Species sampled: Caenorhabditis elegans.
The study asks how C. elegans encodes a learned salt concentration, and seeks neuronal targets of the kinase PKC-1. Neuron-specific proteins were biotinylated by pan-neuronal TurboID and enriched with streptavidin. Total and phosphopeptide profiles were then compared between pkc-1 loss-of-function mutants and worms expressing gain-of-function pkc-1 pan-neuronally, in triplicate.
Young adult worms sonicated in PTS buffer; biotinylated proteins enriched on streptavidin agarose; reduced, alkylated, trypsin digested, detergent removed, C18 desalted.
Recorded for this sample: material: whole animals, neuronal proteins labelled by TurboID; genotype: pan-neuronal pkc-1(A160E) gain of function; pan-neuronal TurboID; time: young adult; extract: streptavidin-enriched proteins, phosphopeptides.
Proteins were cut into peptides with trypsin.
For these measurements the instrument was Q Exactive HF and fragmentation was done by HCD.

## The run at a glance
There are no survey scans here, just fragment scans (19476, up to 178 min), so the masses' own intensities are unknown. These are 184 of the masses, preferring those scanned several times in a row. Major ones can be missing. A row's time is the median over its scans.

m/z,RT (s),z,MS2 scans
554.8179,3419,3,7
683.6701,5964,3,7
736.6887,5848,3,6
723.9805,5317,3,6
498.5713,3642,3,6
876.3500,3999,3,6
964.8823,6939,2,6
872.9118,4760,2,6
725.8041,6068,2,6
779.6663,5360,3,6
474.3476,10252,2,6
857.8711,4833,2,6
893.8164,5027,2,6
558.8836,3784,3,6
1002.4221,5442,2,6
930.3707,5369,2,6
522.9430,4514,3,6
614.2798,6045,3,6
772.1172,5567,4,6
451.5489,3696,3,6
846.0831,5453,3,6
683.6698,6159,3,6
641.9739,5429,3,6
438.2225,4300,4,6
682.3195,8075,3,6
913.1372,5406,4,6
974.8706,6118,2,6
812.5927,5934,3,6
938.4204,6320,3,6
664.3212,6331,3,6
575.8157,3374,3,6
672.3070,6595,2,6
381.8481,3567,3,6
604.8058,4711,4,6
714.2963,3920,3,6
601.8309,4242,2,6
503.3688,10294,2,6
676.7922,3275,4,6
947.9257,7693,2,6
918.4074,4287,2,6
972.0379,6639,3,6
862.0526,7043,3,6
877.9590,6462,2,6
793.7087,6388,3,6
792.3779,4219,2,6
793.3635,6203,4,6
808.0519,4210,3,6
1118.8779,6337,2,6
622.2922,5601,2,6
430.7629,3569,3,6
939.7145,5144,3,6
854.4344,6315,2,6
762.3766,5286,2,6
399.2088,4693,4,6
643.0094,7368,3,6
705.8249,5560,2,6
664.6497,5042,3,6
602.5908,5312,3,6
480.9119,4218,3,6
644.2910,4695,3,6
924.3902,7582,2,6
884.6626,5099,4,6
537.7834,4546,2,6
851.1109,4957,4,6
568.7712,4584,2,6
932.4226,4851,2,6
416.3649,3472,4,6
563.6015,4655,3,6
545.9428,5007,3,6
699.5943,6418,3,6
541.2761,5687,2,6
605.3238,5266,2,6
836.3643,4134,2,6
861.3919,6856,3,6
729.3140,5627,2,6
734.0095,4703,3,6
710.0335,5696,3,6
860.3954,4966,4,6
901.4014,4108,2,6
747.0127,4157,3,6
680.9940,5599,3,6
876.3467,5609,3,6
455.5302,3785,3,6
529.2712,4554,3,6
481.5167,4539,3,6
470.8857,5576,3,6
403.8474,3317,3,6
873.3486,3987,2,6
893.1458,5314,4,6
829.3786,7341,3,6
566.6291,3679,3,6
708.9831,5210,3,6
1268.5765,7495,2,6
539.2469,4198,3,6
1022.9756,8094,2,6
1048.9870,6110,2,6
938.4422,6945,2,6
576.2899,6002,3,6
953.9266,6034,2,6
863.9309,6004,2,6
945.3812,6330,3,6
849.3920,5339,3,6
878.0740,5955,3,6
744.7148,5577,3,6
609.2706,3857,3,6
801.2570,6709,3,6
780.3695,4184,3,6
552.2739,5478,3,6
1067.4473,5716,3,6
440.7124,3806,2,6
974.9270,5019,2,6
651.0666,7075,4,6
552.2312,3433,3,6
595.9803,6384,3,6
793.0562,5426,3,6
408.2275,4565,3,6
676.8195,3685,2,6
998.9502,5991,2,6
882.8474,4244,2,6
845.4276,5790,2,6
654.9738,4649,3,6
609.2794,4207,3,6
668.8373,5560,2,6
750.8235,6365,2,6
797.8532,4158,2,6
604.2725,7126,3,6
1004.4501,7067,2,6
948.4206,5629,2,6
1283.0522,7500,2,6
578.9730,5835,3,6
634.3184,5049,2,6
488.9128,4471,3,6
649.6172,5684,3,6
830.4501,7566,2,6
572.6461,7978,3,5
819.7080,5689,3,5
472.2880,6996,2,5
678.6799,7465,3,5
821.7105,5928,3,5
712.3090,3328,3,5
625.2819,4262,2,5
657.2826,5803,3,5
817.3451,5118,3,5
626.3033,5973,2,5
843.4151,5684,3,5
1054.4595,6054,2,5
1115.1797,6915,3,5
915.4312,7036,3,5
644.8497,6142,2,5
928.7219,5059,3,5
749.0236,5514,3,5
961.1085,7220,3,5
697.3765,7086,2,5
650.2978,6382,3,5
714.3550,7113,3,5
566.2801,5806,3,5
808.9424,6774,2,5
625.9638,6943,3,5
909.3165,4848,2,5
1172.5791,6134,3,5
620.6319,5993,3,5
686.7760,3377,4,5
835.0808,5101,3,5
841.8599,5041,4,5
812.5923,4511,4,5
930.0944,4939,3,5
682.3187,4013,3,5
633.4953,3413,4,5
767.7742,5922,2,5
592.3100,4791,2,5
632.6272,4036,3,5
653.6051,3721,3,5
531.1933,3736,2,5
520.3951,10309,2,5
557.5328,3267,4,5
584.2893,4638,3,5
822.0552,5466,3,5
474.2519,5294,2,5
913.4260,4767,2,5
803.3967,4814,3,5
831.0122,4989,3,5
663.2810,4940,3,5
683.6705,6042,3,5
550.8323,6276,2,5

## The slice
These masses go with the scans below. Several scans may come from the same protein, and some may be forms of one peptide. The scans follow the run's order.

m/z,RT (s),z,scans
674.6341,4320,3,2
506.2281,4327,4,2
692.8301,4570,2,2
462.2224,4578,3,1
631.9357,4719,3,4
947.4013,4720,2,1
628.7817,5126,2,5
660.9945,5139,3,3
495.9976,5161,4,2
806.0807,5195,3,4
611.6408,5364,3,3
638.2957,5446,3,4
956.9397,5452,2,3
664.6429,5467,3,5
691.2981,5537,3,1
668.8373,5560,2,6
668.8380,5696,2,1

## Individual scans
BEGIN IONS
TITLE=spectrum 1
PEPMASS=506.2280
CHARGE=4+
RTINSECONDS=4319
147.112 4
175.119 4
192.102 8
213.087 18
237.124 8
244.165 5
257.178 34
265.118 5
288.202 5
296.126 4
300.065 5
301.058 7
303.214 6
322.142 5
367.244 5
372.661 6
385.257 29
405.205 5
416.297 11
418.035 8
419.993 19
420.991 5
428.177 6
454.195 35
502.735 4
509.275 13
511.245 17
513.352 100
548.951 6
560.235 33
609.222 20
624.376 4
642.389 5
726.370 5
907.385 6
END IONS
Leading candidate: YTHRS[+79.9663]VT[+79.9663]PDYEPLRK
Match confidence: more likely than not, 75%
Other candidates: YT[+79.9663]HRSVT[+79.9663]PDYEPLRK (less likely, 20%)
What each peak is, assuming the first: 147.11 (y1); 213.09 (internal PD); 237.12 (a2); 257.18 (y4(2+)); 265.12 (b2); 303.21 (y2); 367.24 (internal PLR); 416.30 (y3); 454.20 (b7-98(2+)); 509.28 (y8(2+)); 513.35 (y4); 560.24 (b9-98(2+)); 609.22 (b9(2+)); 624.38 (y5-18); 642.39 (y5); 726.37 (b6-98); 907.39 (b7-98)

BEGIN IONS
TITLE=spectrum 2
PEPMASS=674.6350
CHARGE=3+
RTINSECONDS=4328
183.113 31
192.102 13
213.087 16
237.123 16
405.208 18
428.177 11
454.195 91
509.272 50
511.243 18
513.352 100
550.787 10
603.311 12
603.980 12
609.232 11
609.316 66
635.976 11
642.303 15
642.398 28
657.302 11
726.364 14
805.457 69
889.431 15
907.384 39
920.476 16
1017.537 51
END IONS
Leading candidate: YTHRS[+79.9663]VT[+79.9663]PDYEPLRK
Match confidence: about even, 50%
Other candidates: YT[+79.9663]HRSVT[+79.9663]PDYEPLRK (about even, 40%)
What each peak is, assuming the first: 213.09 (internal PD); 237.12 (a2); 454.20 (b7-98(2+)); 509.27 (y8(2+)); 513.35 (y4); 550.79 (y9-98(2+)); 609.23 (b9(2+)); 642.40 (y5); 726.36 (b6-98); 805.46 (y6); 907.38 (b7-98); 920.48 (y7); 1017.54 (y8)

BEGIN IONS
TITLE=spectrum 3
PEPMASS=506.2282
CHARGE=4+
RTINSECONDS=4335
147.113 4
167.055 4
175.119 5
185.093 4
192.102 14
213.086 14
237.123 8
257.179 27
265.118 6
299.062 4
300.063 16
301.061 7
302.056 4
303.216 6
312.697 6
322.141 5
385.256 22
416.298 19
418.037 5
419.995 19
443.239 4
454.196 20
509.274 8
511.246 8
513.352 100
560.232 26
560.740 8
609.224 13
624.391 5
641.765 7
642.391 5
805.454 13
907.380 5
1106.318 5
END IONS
Leading candidate: YTHRS[+79.9663]VT[+79.9663]PDYEPLRK
Match confidence: more likely than not, 70%
Other candidates: YT[+79.9663]HRSVT[+79.9663]PDYEPLRK (less likely, 15%); Y[+79.9663]THRSVT[+79.9663]PDYEPLRK (less likely, 5%)
What each peak is, assuming the first: 147.11 (y1); 185.09 (internal PD-28); 213.09 (internal PD); 237.12 (a2); 257.18 (y4(2+)); 265.12 (b2); 303.22 (y2); 312.70 (y5-18(2+)); 416.30 (y3); 454.20 (b7-98(2+)); 509.27 (y8(2+)); 513.35 (y4); 560.23 (b9-98(2+)); 609.22 (b9(2+)); 624.39 (y5-18); 641.77 (b10-98(2+)); 642.39 (y5); 805.45 (y6); 907.38 (b7-98)

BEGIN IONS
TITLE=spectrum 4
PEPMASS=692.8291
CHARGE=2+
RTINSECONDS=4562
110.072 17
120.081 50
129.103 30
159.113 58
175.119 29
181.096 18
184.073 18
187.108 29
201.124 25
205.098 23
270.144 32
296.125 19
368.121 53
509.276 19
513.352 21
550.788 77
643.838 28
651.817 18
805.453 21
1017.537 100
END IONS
Leading candidate: SVT[+79.9663]PDYEPLRK
Match confidence: highly likely, 90%
Other candidates: none
What each peak is: 129.10 (y1-18); 159.11 (a2); 187.11 (b2); 270.14 (b3-98); 368.12 (b3); 509.28 (y8(2+)); 513.35 (y4); 550.79 (y9-98(2+)); 643.84 (precursor-98(2+)); 805.45 (y6); 1017.54 (y8)

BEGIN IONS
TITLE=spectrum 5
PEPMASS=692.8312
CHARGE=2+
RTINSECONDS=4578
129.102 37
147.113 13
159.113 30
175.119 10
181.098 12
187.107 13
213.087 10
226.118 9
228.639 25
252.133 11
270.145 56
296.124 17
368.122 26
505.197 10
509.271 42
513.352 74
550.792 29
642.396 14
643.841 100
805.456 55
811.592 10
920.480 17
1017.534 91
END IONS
Same precursor as scan 4 and at about the same time. The peaks in common include scan 4's b2, b3, y4, y6, y8 and y8(2+).
Leading candidate: SVT[+79.9663]PDYEPLRK
Match confidence: almost certain, 99%
Other candidates: none
What each peak is: 129.10 (y1-18); 147.11 (y1); 159.11 (a2); 187.11 (b2); 213.09 (internal PD); 270.15 (b3-98); 368.12 (b3); 509.27 (y8(2+)); 513.35 (y4); 550.79 (y9-98(2+)); 642.40 (y5); 643.84 (precursor-98(2+)); 805.46 (y6); 920.48 (y7); 1017.53 (y8)

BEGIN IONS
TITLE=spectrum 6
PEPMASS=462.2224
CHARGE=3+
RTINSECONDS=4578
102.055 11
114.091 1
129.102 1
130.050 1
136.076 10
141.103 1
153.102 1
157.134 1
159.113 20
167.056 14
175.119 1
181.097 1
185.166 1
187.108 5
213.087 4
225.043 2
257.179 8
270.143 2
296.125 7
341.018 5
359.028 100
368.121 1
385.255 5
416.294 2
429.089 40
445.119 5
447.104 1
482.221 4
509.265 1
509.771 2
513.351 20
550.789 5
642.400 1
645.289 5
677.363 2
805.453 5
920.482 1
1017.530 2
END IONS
Same neutral mass as scan 4, in a different charge state and at about the same time. Recurring here: scan 4's b2, b3, y4, y6, y8 and y8(2+).
Leading candidate: SVT[+79.9663]PDYEPLRK
Match confidence: almost certain, 99%
Other candidates: none
What each peak is: 102.06 (imm(E)); 129.10 (y1-18); 136.08 (imm(Y)); 159.11 (a2); 187.11 (b2); 257.18 (y4(2+)); 270.14 (b3-98); 368.12 (b3); 416.29 (y3); 482.22 (b5-98); 509.27 (y8(2+)); 513.35 (y4); 550.79 (y9-98(2+)); 642.40 (y5); 645.29 (b6-98); 805.45 (y6); 920.48 (y7); 1017.53 (y8)

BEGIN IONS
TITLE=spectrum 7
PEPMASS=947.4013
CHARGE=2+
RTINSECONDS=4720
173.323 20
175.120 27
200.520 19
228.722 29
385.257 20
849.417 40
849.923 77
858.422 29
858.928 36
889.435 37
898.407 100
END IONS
Leading candidate: YTHRS[+79.9663]VT[+79.9663]PDYEPLR
Match confidence: less likely, 25%
Other candidates: YT[+79.9663]HRSVT[+79.9663]PDYEPLR (less likely, 15%); Y[+79.9663]THRSVT[+79.9663]PDYEPLR (less likely, 10%)
What each peak is, assuming the first: 175.12 (y1); 385.26 (y3); 889.44 (y7); 898.41 (precursor-98(2+))

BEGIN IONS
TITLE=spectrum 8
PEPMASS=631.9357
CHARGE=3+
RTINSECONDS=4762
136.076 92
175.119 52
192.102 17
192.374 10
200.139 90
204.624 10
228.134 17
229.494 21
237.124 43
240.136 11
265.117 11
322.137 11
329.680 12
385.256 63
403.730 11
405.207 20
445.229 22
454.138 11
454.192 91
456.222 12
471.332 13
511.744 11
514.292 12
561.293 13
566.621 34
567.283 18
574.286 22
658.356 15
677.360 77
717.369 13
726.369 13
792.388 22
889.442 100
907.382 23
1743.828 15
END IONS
Leading candidate: YTHRS[+79.9663]VT[+79.9663]PDYEPLR
Match confidence: more likely than not, 75%
Other candidates: YT[+79.9663]HRSVT[+79.9663]PDYEPLR (less likely, 15%); YT[+79.9663]HRS[+79.9663]VTPDYEPLR (less likely, 5%)
What each peak is, assuming the first: 136.08 (imm(Y)); 175.12 (y1); 237.12 (a2); 265.12 (b2); 385.26 (y3); 445.23 (y7(2+)); 454.19 (b7-98(2+)); 514.29 (y4); 677.36 (y5); 726.37 (b6-98); 792.39 (y6); 889.44 (y7); 907.38 (b7-98)

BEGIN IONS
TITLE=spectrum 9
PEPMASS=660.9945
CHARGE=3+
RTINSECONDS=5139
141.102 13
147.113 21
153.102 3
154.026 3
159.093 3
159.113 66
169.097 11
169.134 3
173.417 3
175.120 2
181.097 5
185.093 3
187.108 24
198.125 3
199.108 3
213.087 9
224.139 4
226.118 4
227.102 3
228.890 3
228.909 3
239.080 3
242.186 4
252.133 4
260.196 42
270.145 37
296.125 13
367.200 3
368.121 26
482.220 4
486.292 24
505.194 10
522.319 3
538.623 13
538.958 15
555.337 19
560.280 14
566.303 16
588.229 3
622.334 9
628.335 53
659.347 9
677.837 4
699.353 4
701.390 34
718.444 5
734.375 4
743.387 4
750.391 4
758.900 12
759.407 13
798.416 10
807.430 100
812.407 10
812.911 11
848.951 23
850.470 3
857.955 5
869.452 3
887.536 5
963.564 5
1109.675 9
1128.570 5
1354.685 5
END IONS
Relative to scan 5, this peptide measures about 596.31 Da heavier. The peaks in common include that scan's b2, b3 and y1. Moved by the same mass, divided by the ion's charge: that scan's y4 to 1109.68 (y9 here), y8(2+) to 807.43 (y13(2+) here).
Leading candidate: SVT[+79.9663]PDYEPLRKEPELK
Match confidence: highly likely, 90%
Other candidates: S[+79.9663]VTPDYEPLRKEPELK (less likely, 10%)
What each peak is, assuming the first: 147.11 (y1); 159.11 (a2); 169.10 (b2-18); 185.09 (internal PD-28); 187.11 (b2); 199.11 (internal EP-28); 213.09 (internal PD); 227.10 (internal EP); 242.19 (y2-18); 260.20 (y2); 270.15 (b3-98); 367.20 (b4-98); 368.12 (b3); 482.22 (b5-98); 486.29 (y4); 505.19 (internal PDYE); 538.62 (y13(3+)); 538.96 (y13(3+) M+1); 555.34 (y9(2+)); 628.34 (precursor-98(3+)); 699.35 (b12-98(2+)); 701.39 (y11(2+)); 750.39 (y12-17(2+)); 758.90 (y12(2+)); 759.41 (y12(2+) M+1); 807.43 (y13(2+)); 812.41 (b14-98(2+)); 812.91 (b14-98(2+) M+1); 848.95 (y14-98(2+)); 1109.68 (y9)

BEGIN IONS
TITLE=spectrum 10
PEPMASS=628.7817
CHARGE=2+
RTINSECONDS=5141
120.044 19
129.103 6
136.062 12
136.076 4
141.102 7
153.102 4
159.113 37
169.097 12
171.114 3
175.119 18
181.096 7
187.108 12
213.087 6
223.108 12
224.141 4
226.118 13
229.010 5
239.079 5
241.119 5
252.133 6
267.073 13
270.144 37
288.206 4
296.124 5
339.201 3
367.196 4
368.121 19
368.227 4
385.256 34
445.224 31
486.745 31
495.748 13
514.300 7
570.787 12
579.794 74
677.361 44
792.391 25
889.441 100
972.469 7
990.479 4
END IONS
Relative to scan 4, the neutral mass is about 128.09 Da lighter. The peaks in common include scan 4's b3. Shifted by that mass, divided by the ion's charge: that scan's y4 to 385.26 (y3 here), y6 to 677.36 (y5 here), y8 to 889.44 (y7 here), y8(2+) to 445.22 (y7(2+) here).
Leading candidate: S[+79.9663]VTPDYEPLR
Match confidence: highly likely, 85%
Other candidates: SVT[+79.9663]PDYEPLR (less likely, 10%)
What each peak is, assuming the first: 136.08 (imm(Y)); 169.10 (b2-98); 175.12 (y1); 213.09 (internal PD); 239.08 (a2); 267.07 (b2); 270.14 (b3-98); 288.21 (y2); 367.20 (b4-98); 368.12 (b3); 368.23 (y3-17); 385.26 (y3); 445.22 (y7(2+)); 486.75 (y8-18(2+)); 495.75 (y8(2+)); 514.30 (y4); 579.79 (precursor-98(2+)); 677.36 (y5); 792.39 (y6); 889.44 (y7); 972.47 (y8-18); 990.48 (y8)

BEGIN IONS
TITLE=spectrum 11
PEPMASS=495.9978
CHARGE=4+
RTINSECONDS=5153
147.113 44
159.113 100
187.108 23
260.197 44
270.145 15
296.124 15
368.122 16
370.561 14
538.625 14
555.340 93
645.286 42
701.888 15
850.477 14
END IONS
The same neutral mass as scan 9, at another charge and at about the same time. Shared peaks include that scan's b2, b3, y1, y2, y9(2+) and y13(3+).
Leading candidate: SVT[+79.9663]PDYEPLRKEPELK
Match confidence: more likely than not, 75%
Other candidates: S[+79.9663]VTPDYEPLRKEPELK (less likely, 10%)
What each peak is, assuming the first: 147.11 (y1); 159.11 (a2); 187.11 (b2); 260.20 (y2); 270.15 (b3-98); 368.12 (b3); 370.56 (y9(3+)); 538.63 (y13(3+)); 555.34 (y9(2+)); 645.29 (b6-98)

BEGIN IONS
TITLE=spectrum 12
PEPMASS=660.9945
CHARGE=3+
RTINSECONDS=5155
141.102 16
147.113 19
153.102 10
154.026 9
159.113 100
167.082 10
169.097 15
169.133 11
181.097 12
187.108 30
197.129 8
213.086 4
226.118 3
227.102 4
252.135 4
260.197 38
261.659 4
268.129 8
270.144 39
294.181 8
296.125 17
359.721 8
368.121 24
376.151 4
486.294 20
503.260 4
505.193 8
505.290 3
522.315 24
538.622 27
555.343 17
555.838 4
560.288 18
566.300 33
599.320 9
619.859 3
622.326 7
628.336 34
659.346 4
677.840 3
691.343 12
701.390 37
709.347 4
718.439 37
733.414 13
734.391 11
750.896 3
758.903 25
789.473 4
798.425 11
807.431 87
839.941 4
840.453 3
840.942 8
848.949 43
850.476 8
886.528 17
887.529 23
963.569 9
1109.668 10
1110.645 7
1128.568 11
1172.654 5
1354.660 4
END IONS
The same precursor as scan 9 and at about the same time. Recurring here: that scan's y2, y4, y9, y9(2+), y11(2+), y12(2+), y13(2+) and y13(3+).
Leading candidate: SVT[+79.9663]PDYEPLRKEPELK
Match confidence: almost certain, 98%
Other candidates: none
What each peak is: 147.11 (y1); 159.11 (a2); 169.10 (b2-18); 187.11 (b2); 213.09 (internal PD); 227.10 (internal EP); 260.20 (y2); 270.14 (b3-98); 368.12 (b3); 376.15 (internal PDY); 486.29 (y4); 505.19 (internal PDYE); 538.62 (y13(3+)); 555.34 (y9(2+)); 619.86 (y10(2+)); 628.34 (precursor-98(3+)); 701.39 (y11(2+)); 758.90 (y12(2+)); 798.43 (y13-18(2+)); 807.43 (y13(2+)); 848.95 (y14-98(2+)); 1109.67 (y9)

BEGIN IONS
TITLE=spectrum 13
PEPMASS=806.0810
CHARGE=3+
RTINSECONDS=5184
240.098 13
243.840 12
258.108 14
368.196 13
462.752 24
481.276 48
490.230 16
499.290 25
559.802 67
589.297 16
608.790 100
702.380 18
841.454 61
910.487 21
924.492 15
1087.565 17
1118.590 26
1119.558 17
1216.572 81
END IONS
Leading candidate: EQKLPTYQVIPPT[+79.9663]PEKNTPR
Match confidence: highly likely, 90%
Other candidates: none
What each peak is: 240.10 (b2-18); 258.11 (b2); 368.20 (b3-18); 462.75 (y8-98(2+)); 481.28 (b4-18); 490.23 (internal PTYQ); 499.29 (b4); 559.80 (y10-98(2+)); 589.30 (internal PTYQV); 608.79 (y10(2+)); 702.38 (internal PTYQVI); 841.45 (y7); 910.49 (y16-98(2+)); 924.49 (y8-98); 1118.59 (y10-98); 1216.57 (y10)

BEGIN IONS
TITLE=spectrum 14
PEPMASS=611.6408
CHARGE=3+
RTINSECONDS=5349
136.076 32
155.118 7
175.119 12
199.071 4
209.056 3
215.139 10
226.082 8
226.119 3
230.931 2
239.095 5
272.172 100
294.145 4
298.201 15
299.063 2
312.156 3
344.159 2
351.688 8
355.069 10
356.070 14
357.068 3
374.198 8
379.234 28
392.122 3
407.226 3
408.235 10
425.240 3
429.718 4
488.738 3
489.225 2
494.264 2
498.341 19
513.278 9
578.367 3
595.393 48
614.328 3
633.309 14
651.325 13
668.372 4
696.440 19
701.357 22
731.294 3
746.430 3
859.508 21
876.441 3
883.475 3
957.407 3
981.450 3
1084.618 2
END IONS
Leading candidate: ENPRAT[+79.9663]PQYTPPLIR
Match confidence: almost certain, 99%
Other candidates: none
What each peak is: 136.08 (imm(Y)); 175.12 (y1); 226.08 (b2-18); 226.12 (internal PQ); 298.20 (y5(2+)); 498.34 (y4); 578.37 (y5-17); 595.39 (y5); 651.33 (b6-98); 696.44 (y6); 731.29 (b6-18); 746.43 (y13-98(2+)); 859.51 (y7); 876.44 (b8-98); 1084.62 (y9)

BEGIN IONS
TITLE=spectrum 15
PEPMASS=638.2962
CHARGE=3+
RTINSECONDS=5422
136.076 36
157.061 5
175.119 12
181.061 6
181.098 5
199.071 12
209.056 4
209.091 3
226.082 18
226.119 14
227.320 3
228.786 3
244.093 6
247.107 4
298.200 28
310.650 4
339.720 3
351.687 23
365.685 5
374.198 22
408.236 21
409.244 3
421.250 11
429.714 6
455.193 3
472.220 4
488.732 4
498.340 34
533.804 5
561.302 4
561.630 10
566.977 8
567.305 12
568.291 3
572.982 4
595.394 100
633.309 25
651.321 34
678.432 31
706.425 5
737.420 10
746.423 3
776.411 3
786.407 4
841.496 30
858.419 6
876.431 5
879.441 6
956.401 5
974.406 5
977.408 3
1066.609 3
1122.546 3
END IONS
Compared with scan 14, this peptide measures about 79.97 Da heavier. The peaks in common include scan 14's y1, y4, y5 and y5(2+). Moved by the same mass: that scan's y6 to 776.41.
Leading candidate: ENPRAT[+79.9663]PQYT[+79.9663]PPLIR
Match confidence: almost certain, 99%
Other candidates: none
What each peak is: 136.08 (imm(Y)); 175.12 (y1); 226.08 (b2-18); 226.12 (internal PQ); 244.09 (b2); 298.20 (y5(2+)); 339.72 (y6-98(2+)); 421.25 (y7-98(2+)); 498.34 (y4); 533.80 (y9-98(2+)); 595.39 (y5); 651.32 (b6-98); 678.43 (y6-98); 776.41 (y6); 786.41 (y13-98(2+)); 841.50 (y7-98); 876.43 (b8-98); 956.40 (b8-18); 974.41 (b8); 1066.61 (y9-98)

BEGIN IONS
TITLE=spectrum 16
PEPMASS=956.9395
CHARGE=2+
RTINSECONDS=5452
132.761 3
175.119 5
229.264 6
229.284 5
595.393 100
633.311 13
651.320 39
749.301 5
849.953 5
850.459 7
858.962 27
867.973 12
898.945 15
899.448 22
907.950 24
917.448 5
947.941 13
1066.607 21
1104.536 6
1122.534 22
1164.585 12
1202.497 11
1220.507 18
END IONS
Relative to scan 14, this peptide measures about 79.96 Da heavier. The peaks in common include scan 14's y1 and y5. Shifted by that mass: that scan's y9 to 1164.59.
Leading candidate: ENPRAT[+79.9663]PQYT[+79.9663]PPLIR
Match confidence: about even, 60%
Other candidates: none
What each peak is: 175.12 (y1); 595.39 (y5); 651.32 (b6-98); 749.30 (b6); 907.95 (precursor-98(2+)); 947.94 (precursor-18(2+)); 1066.61 (y9-98); 1164.59 (y9); 1220.51 (b10-98)

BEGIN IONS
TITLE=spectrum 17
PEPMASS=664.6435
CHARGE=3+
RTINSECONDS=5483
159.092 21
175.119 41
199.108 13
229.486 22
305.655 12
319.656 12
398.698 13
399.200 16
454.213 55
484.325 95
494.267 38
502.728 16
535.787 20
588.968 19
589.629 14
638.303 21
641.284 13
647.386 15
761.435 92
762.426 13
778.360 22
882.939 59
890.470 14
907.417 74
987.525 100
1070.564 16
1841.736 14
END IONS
Leading candidate: HRENTWT[+79.9663]PENYPIVR
Match confidence: almost certain, 99%
Other candidates: none
What each peak is: 159.09 (imm(W)); 175.12 (y1); 319.66 (b5(2+)); 454.21 (b7-98(2+)); 484.33 (y4); 494.27 (y8(2+)); 535.79 (y9-98(2+)); 638.30 (b5); 647.39 (y5); 761.44 (y6); 890.47 (y7); 907.42 (b7-98); 987.53 (y8); 1070.56 (y9-98)

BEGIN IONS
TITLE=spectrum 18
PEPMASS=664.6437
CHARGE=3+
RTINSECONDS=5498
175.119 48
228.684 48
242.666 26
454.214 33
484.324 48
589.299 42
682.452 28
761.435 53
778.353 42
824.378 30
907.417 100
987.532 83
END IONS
Same precursor as scan 17 and at about the same time. Recurring here: scan 17's y1, y4, y6 and y8.
Leading candidate: HRENTWT[+79.9663]PENYPIVR
Match confidence: highly likely, 85%
Other candidates: none
What each peak is: 175.12 (y1); 242.67 (y4(2+)); 454.21 (b7-98(2+)); 484.32 (y4); 761.44 (y6); 824.38 (b6); 907.42 (b7-98); 987.53 (y8)

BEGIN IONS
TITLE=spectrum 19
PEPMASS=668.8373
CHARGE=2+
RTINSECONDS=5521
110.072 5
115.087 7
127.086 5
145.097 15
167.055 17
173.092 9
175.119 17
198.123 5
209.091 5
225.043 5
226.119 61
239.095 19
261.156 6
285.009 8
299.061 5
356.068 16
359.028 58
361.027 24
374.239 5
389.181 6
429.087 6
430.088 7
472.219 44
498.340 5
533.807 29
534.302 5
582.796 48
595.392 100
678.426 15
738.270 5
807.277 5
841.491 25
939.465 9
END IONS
Against scan 14, this peptide measures about 496.24 Da lighter. Shared peaks include scan 14's y1, y4 and y5.
Leading candidate: ATPQYT[+79.9663]PPLIR
Match confidence: almost certain, 99%
Other candidates: none
What each peak is: 145.10 (a2); 173.09 (b2); 175.12 (y1); 198.12 (internal PQ-28); 226.12 (internal PQ); 389.18 (internal PQY); 498.34 (y4); 533.81 (y9-98(2+)); 582.80 (y9(2+)); 595.39 (y5); 678.43 (y6-98); 841.49 (y7-98); 939.47 (y7)

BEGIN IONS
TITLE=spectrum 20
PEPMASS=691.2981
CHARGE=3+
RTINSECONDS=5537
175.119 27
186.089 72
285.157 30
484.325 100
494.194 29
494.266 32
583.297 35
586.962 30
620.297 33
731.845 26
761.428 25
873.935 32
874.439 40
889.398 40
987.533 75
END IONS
Relative to scan 18, this peptide measures about 79.96 Da heavier. The peaks in common include scan 18's y1, y4, y6 and y8.
Leading candidate: HRENT[+79.9663]WT[+79.9663]PENYPIVR
Match confidence: highly likely, 90%
Other candidates: none
What each peak is: 175.12 (y1); 484.33 (y4); 494.19 (b7-98(2+)); 494.27 (y8(2+)); 620.30 (b5-98); 761.43 (y6); 987.53 (y8)

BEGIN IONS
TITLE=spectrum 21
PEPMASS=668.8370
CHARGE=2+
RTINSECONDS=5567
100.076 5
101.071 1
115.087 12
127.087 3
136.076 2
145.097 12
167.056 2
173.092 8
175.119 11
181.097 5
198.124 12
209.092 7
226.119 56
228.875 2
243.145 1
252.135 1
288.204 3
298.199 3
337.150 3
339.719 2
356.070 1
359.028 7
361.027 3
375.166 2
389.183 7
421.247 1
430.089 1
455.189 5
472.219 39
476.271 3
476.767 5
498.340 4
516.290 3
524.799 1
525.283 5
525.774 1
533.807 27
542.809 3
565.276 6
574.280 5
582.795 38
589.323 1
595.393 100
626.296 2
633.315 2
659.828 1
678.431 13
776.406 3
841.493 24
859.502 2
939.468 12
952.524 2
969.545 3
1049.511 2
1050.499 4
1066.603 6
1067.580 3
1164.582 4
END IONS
Same precursor as scan 19. Recurring here: that scan's b2, y1, y4, y5, y7 and y9(2+).
Leading candidate: ATPQYT[+79.9663]PPLIR
Match confidence: almost certain, 99%
Other candidates: none
What each peak is: 101.07 (imm(Q)); 136.08 (imm(Y)); 145.10 (a2); 173.09 (b2); 175.12 (y1); 198.12 (internal PQ-28); 226.12 (internal PQ); 252.14 (b3-18); 288.20 (y2); 298.20 (y5(2+)); 339.72 (y6-98(2+)); 389.18 (internal PQY); 421.25 (y7-98(2+)); 498.34 (y4); 533.81 (y9-98(2+)); 574.28 (y9-17(2+)); 582.80 (y9(2+)); 595.39 (y5); 633.32 (y10(2+)); 659.83 (precursor-18(2+)); 678.43 (y6-98); 776.41 (y6); 841.49 (y7-98); 939.47 (y7); 969.55 (y8-98); 1049.51 (y8-18); 1050.50 (y8-17); 1066.60 (y9-98); 1164.58 (y9)

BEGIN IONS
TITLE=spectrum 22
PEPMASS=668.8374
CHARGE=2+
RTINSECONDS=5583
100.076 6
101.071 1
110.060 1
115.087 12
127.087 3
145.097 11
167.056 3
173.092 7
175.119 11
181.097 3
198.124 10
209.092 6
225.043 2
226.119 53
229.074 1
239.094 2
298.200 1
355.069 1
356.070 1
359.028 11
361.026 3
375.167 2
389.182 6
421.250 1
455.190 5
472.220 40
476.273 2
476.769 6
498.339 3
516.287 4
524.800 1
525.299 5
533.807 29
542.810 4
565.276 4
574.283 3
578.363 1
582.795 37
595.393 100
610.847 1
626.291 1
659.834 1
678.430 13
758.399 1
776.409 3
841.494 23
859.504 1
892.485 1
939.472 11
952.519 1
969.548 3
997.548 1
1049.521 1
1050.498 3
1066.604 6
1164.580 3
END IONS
The same precursor as scan 19. Shared peaks include that scan's b2, y1, y4, y5, y7 and y9(2+).
Leading candidate: ATPQYT[+79.9663]PPLIR
Match confidence: almost certain, 99%
Other candidates: none
What each peak is: 101.07 (imm(Q)); 145.10 (a2); 173.09 (b2); 175.12 (y1); 198.12 (internal PQ-28); 226.12 (internal PQ); 298.20 (y5(2+)); 389.18 (internal PQY); 421.25 (y7-98(2+)); 498.34 (y4); 533.81 (y9-98(2+)); 574.28 (y9-17(2+)); 578.36 (y5-17); 582.80 (y9(2+)); 595.39 (y5); 659.83 (precursor-18(2+)); 678.43 (y6-98); 758.40 (y6-18); 776.41 (y6); 841.49 (y7-98); 939.47 (y7); 969.55 (y8-98); 1049.52 (y8-18); 1050.50 (y8-17); 1066.60 (y9-98); 1164.58 (y9)

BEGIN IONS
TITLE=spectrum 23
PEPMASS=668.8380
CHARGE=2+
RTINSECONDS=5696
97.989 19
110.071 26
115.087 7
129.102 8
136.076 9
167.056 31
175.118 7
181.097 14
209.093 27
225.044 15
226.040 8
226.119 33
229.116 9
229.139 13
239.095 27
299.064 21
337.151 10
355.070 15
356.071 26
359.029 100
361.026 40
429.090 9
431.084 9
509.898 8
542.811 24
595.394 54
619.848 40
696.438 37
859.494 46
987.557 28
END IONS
Relative to scan 14, this peptide measures about 496.24 Da lighter. The peaks in common include that scan's y1, y5, y6 and y7.
Leading candidate: AT[+79.9663]PQYTPPLIR
Match confidence: almost certain, 99%
Other candidates: none
What each peak is: 136.08 (imm(Y)); 175.12 (y1); 542.81 (y9(2+)); 595.39 (y5); 619.85 (precursor-98(2+)); 696.44 (y6); 859.49 (y7); 987.56 (y8)

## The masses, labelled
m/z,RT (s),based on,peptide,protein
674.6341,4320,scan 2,YTHRS[+79.9663]VT[+79.9663]PDYEPLRK (site uncertain),cnp-2
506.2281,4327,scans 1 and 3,YTHRS[+79.9663]VT[+79.9663]PDYEPLRK (site uncertain),cnp-2
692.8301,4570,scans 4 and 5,SVT[+79.9663]PDYEPLRK,cnp-2
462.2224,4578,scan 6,SVT[+79.9663]PDYEPLRK,cnp-2
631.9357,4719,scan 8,YTHRS[+79.9663]VT[+79.9663]PDYEPLR (site uncertain),cnp-2
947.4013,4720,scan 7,YTHRS[+79.9663]VT[+79.9663]PDYEPLR (only a guess),"cnp-2, if the peptide is right"
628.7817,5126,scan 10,S[+79.9663]VTPDYEPLR (site uncertain),cnp-2
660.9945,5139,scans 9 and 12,SVT[+79.9663]PDYEPLRKEPELK,cnp-2
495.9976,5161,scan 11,SVT[+79.9663]PDYEPLRKEPELK (site uncertain),cnp-2
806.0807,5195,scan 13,EQKLPTYQVIPPT[+79.9663]PEKNTPR,cnp-2
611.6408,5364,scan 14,ENPRAT[+79.9663]PQYTPPLIR,cnp-2
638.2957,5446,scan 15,ENPRAT[+79.9663]PQYT[+79.9663]PPLIR,cnp-2
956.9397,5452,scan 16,ENPRAT[+79.9663]PQYT[+79.9663]PPLIR (uncertain),"cnp-2, if the peptide is right"
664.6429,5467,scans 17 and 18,HRENTWT[+79.9663]PENYPIVR,cnp-2
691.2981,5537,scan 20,HRENT[+79.9663]WT[+79.9663]PENYPIVR,cnp-2
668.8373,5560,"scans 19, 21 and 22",ATPQYT[+79.9663]PPLIR,cnp-2
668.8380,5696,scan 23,AT[+79.9663]PQYTPPLIR,cnp-2

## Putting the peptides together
- Scans 1, 2, 3, 4, 5, 6, 8, 9, 10, 11, 12, 13, 14, 15, 17, 18, 19, 20, 21, 22 and 23: 9 peptides of Calcineurin-interacting protein 2 (cnp-2, Q9U2D6). These scans cover residues 56-85 and 107-146 of its 732 residues. Scans 7 and 16 may belong here too.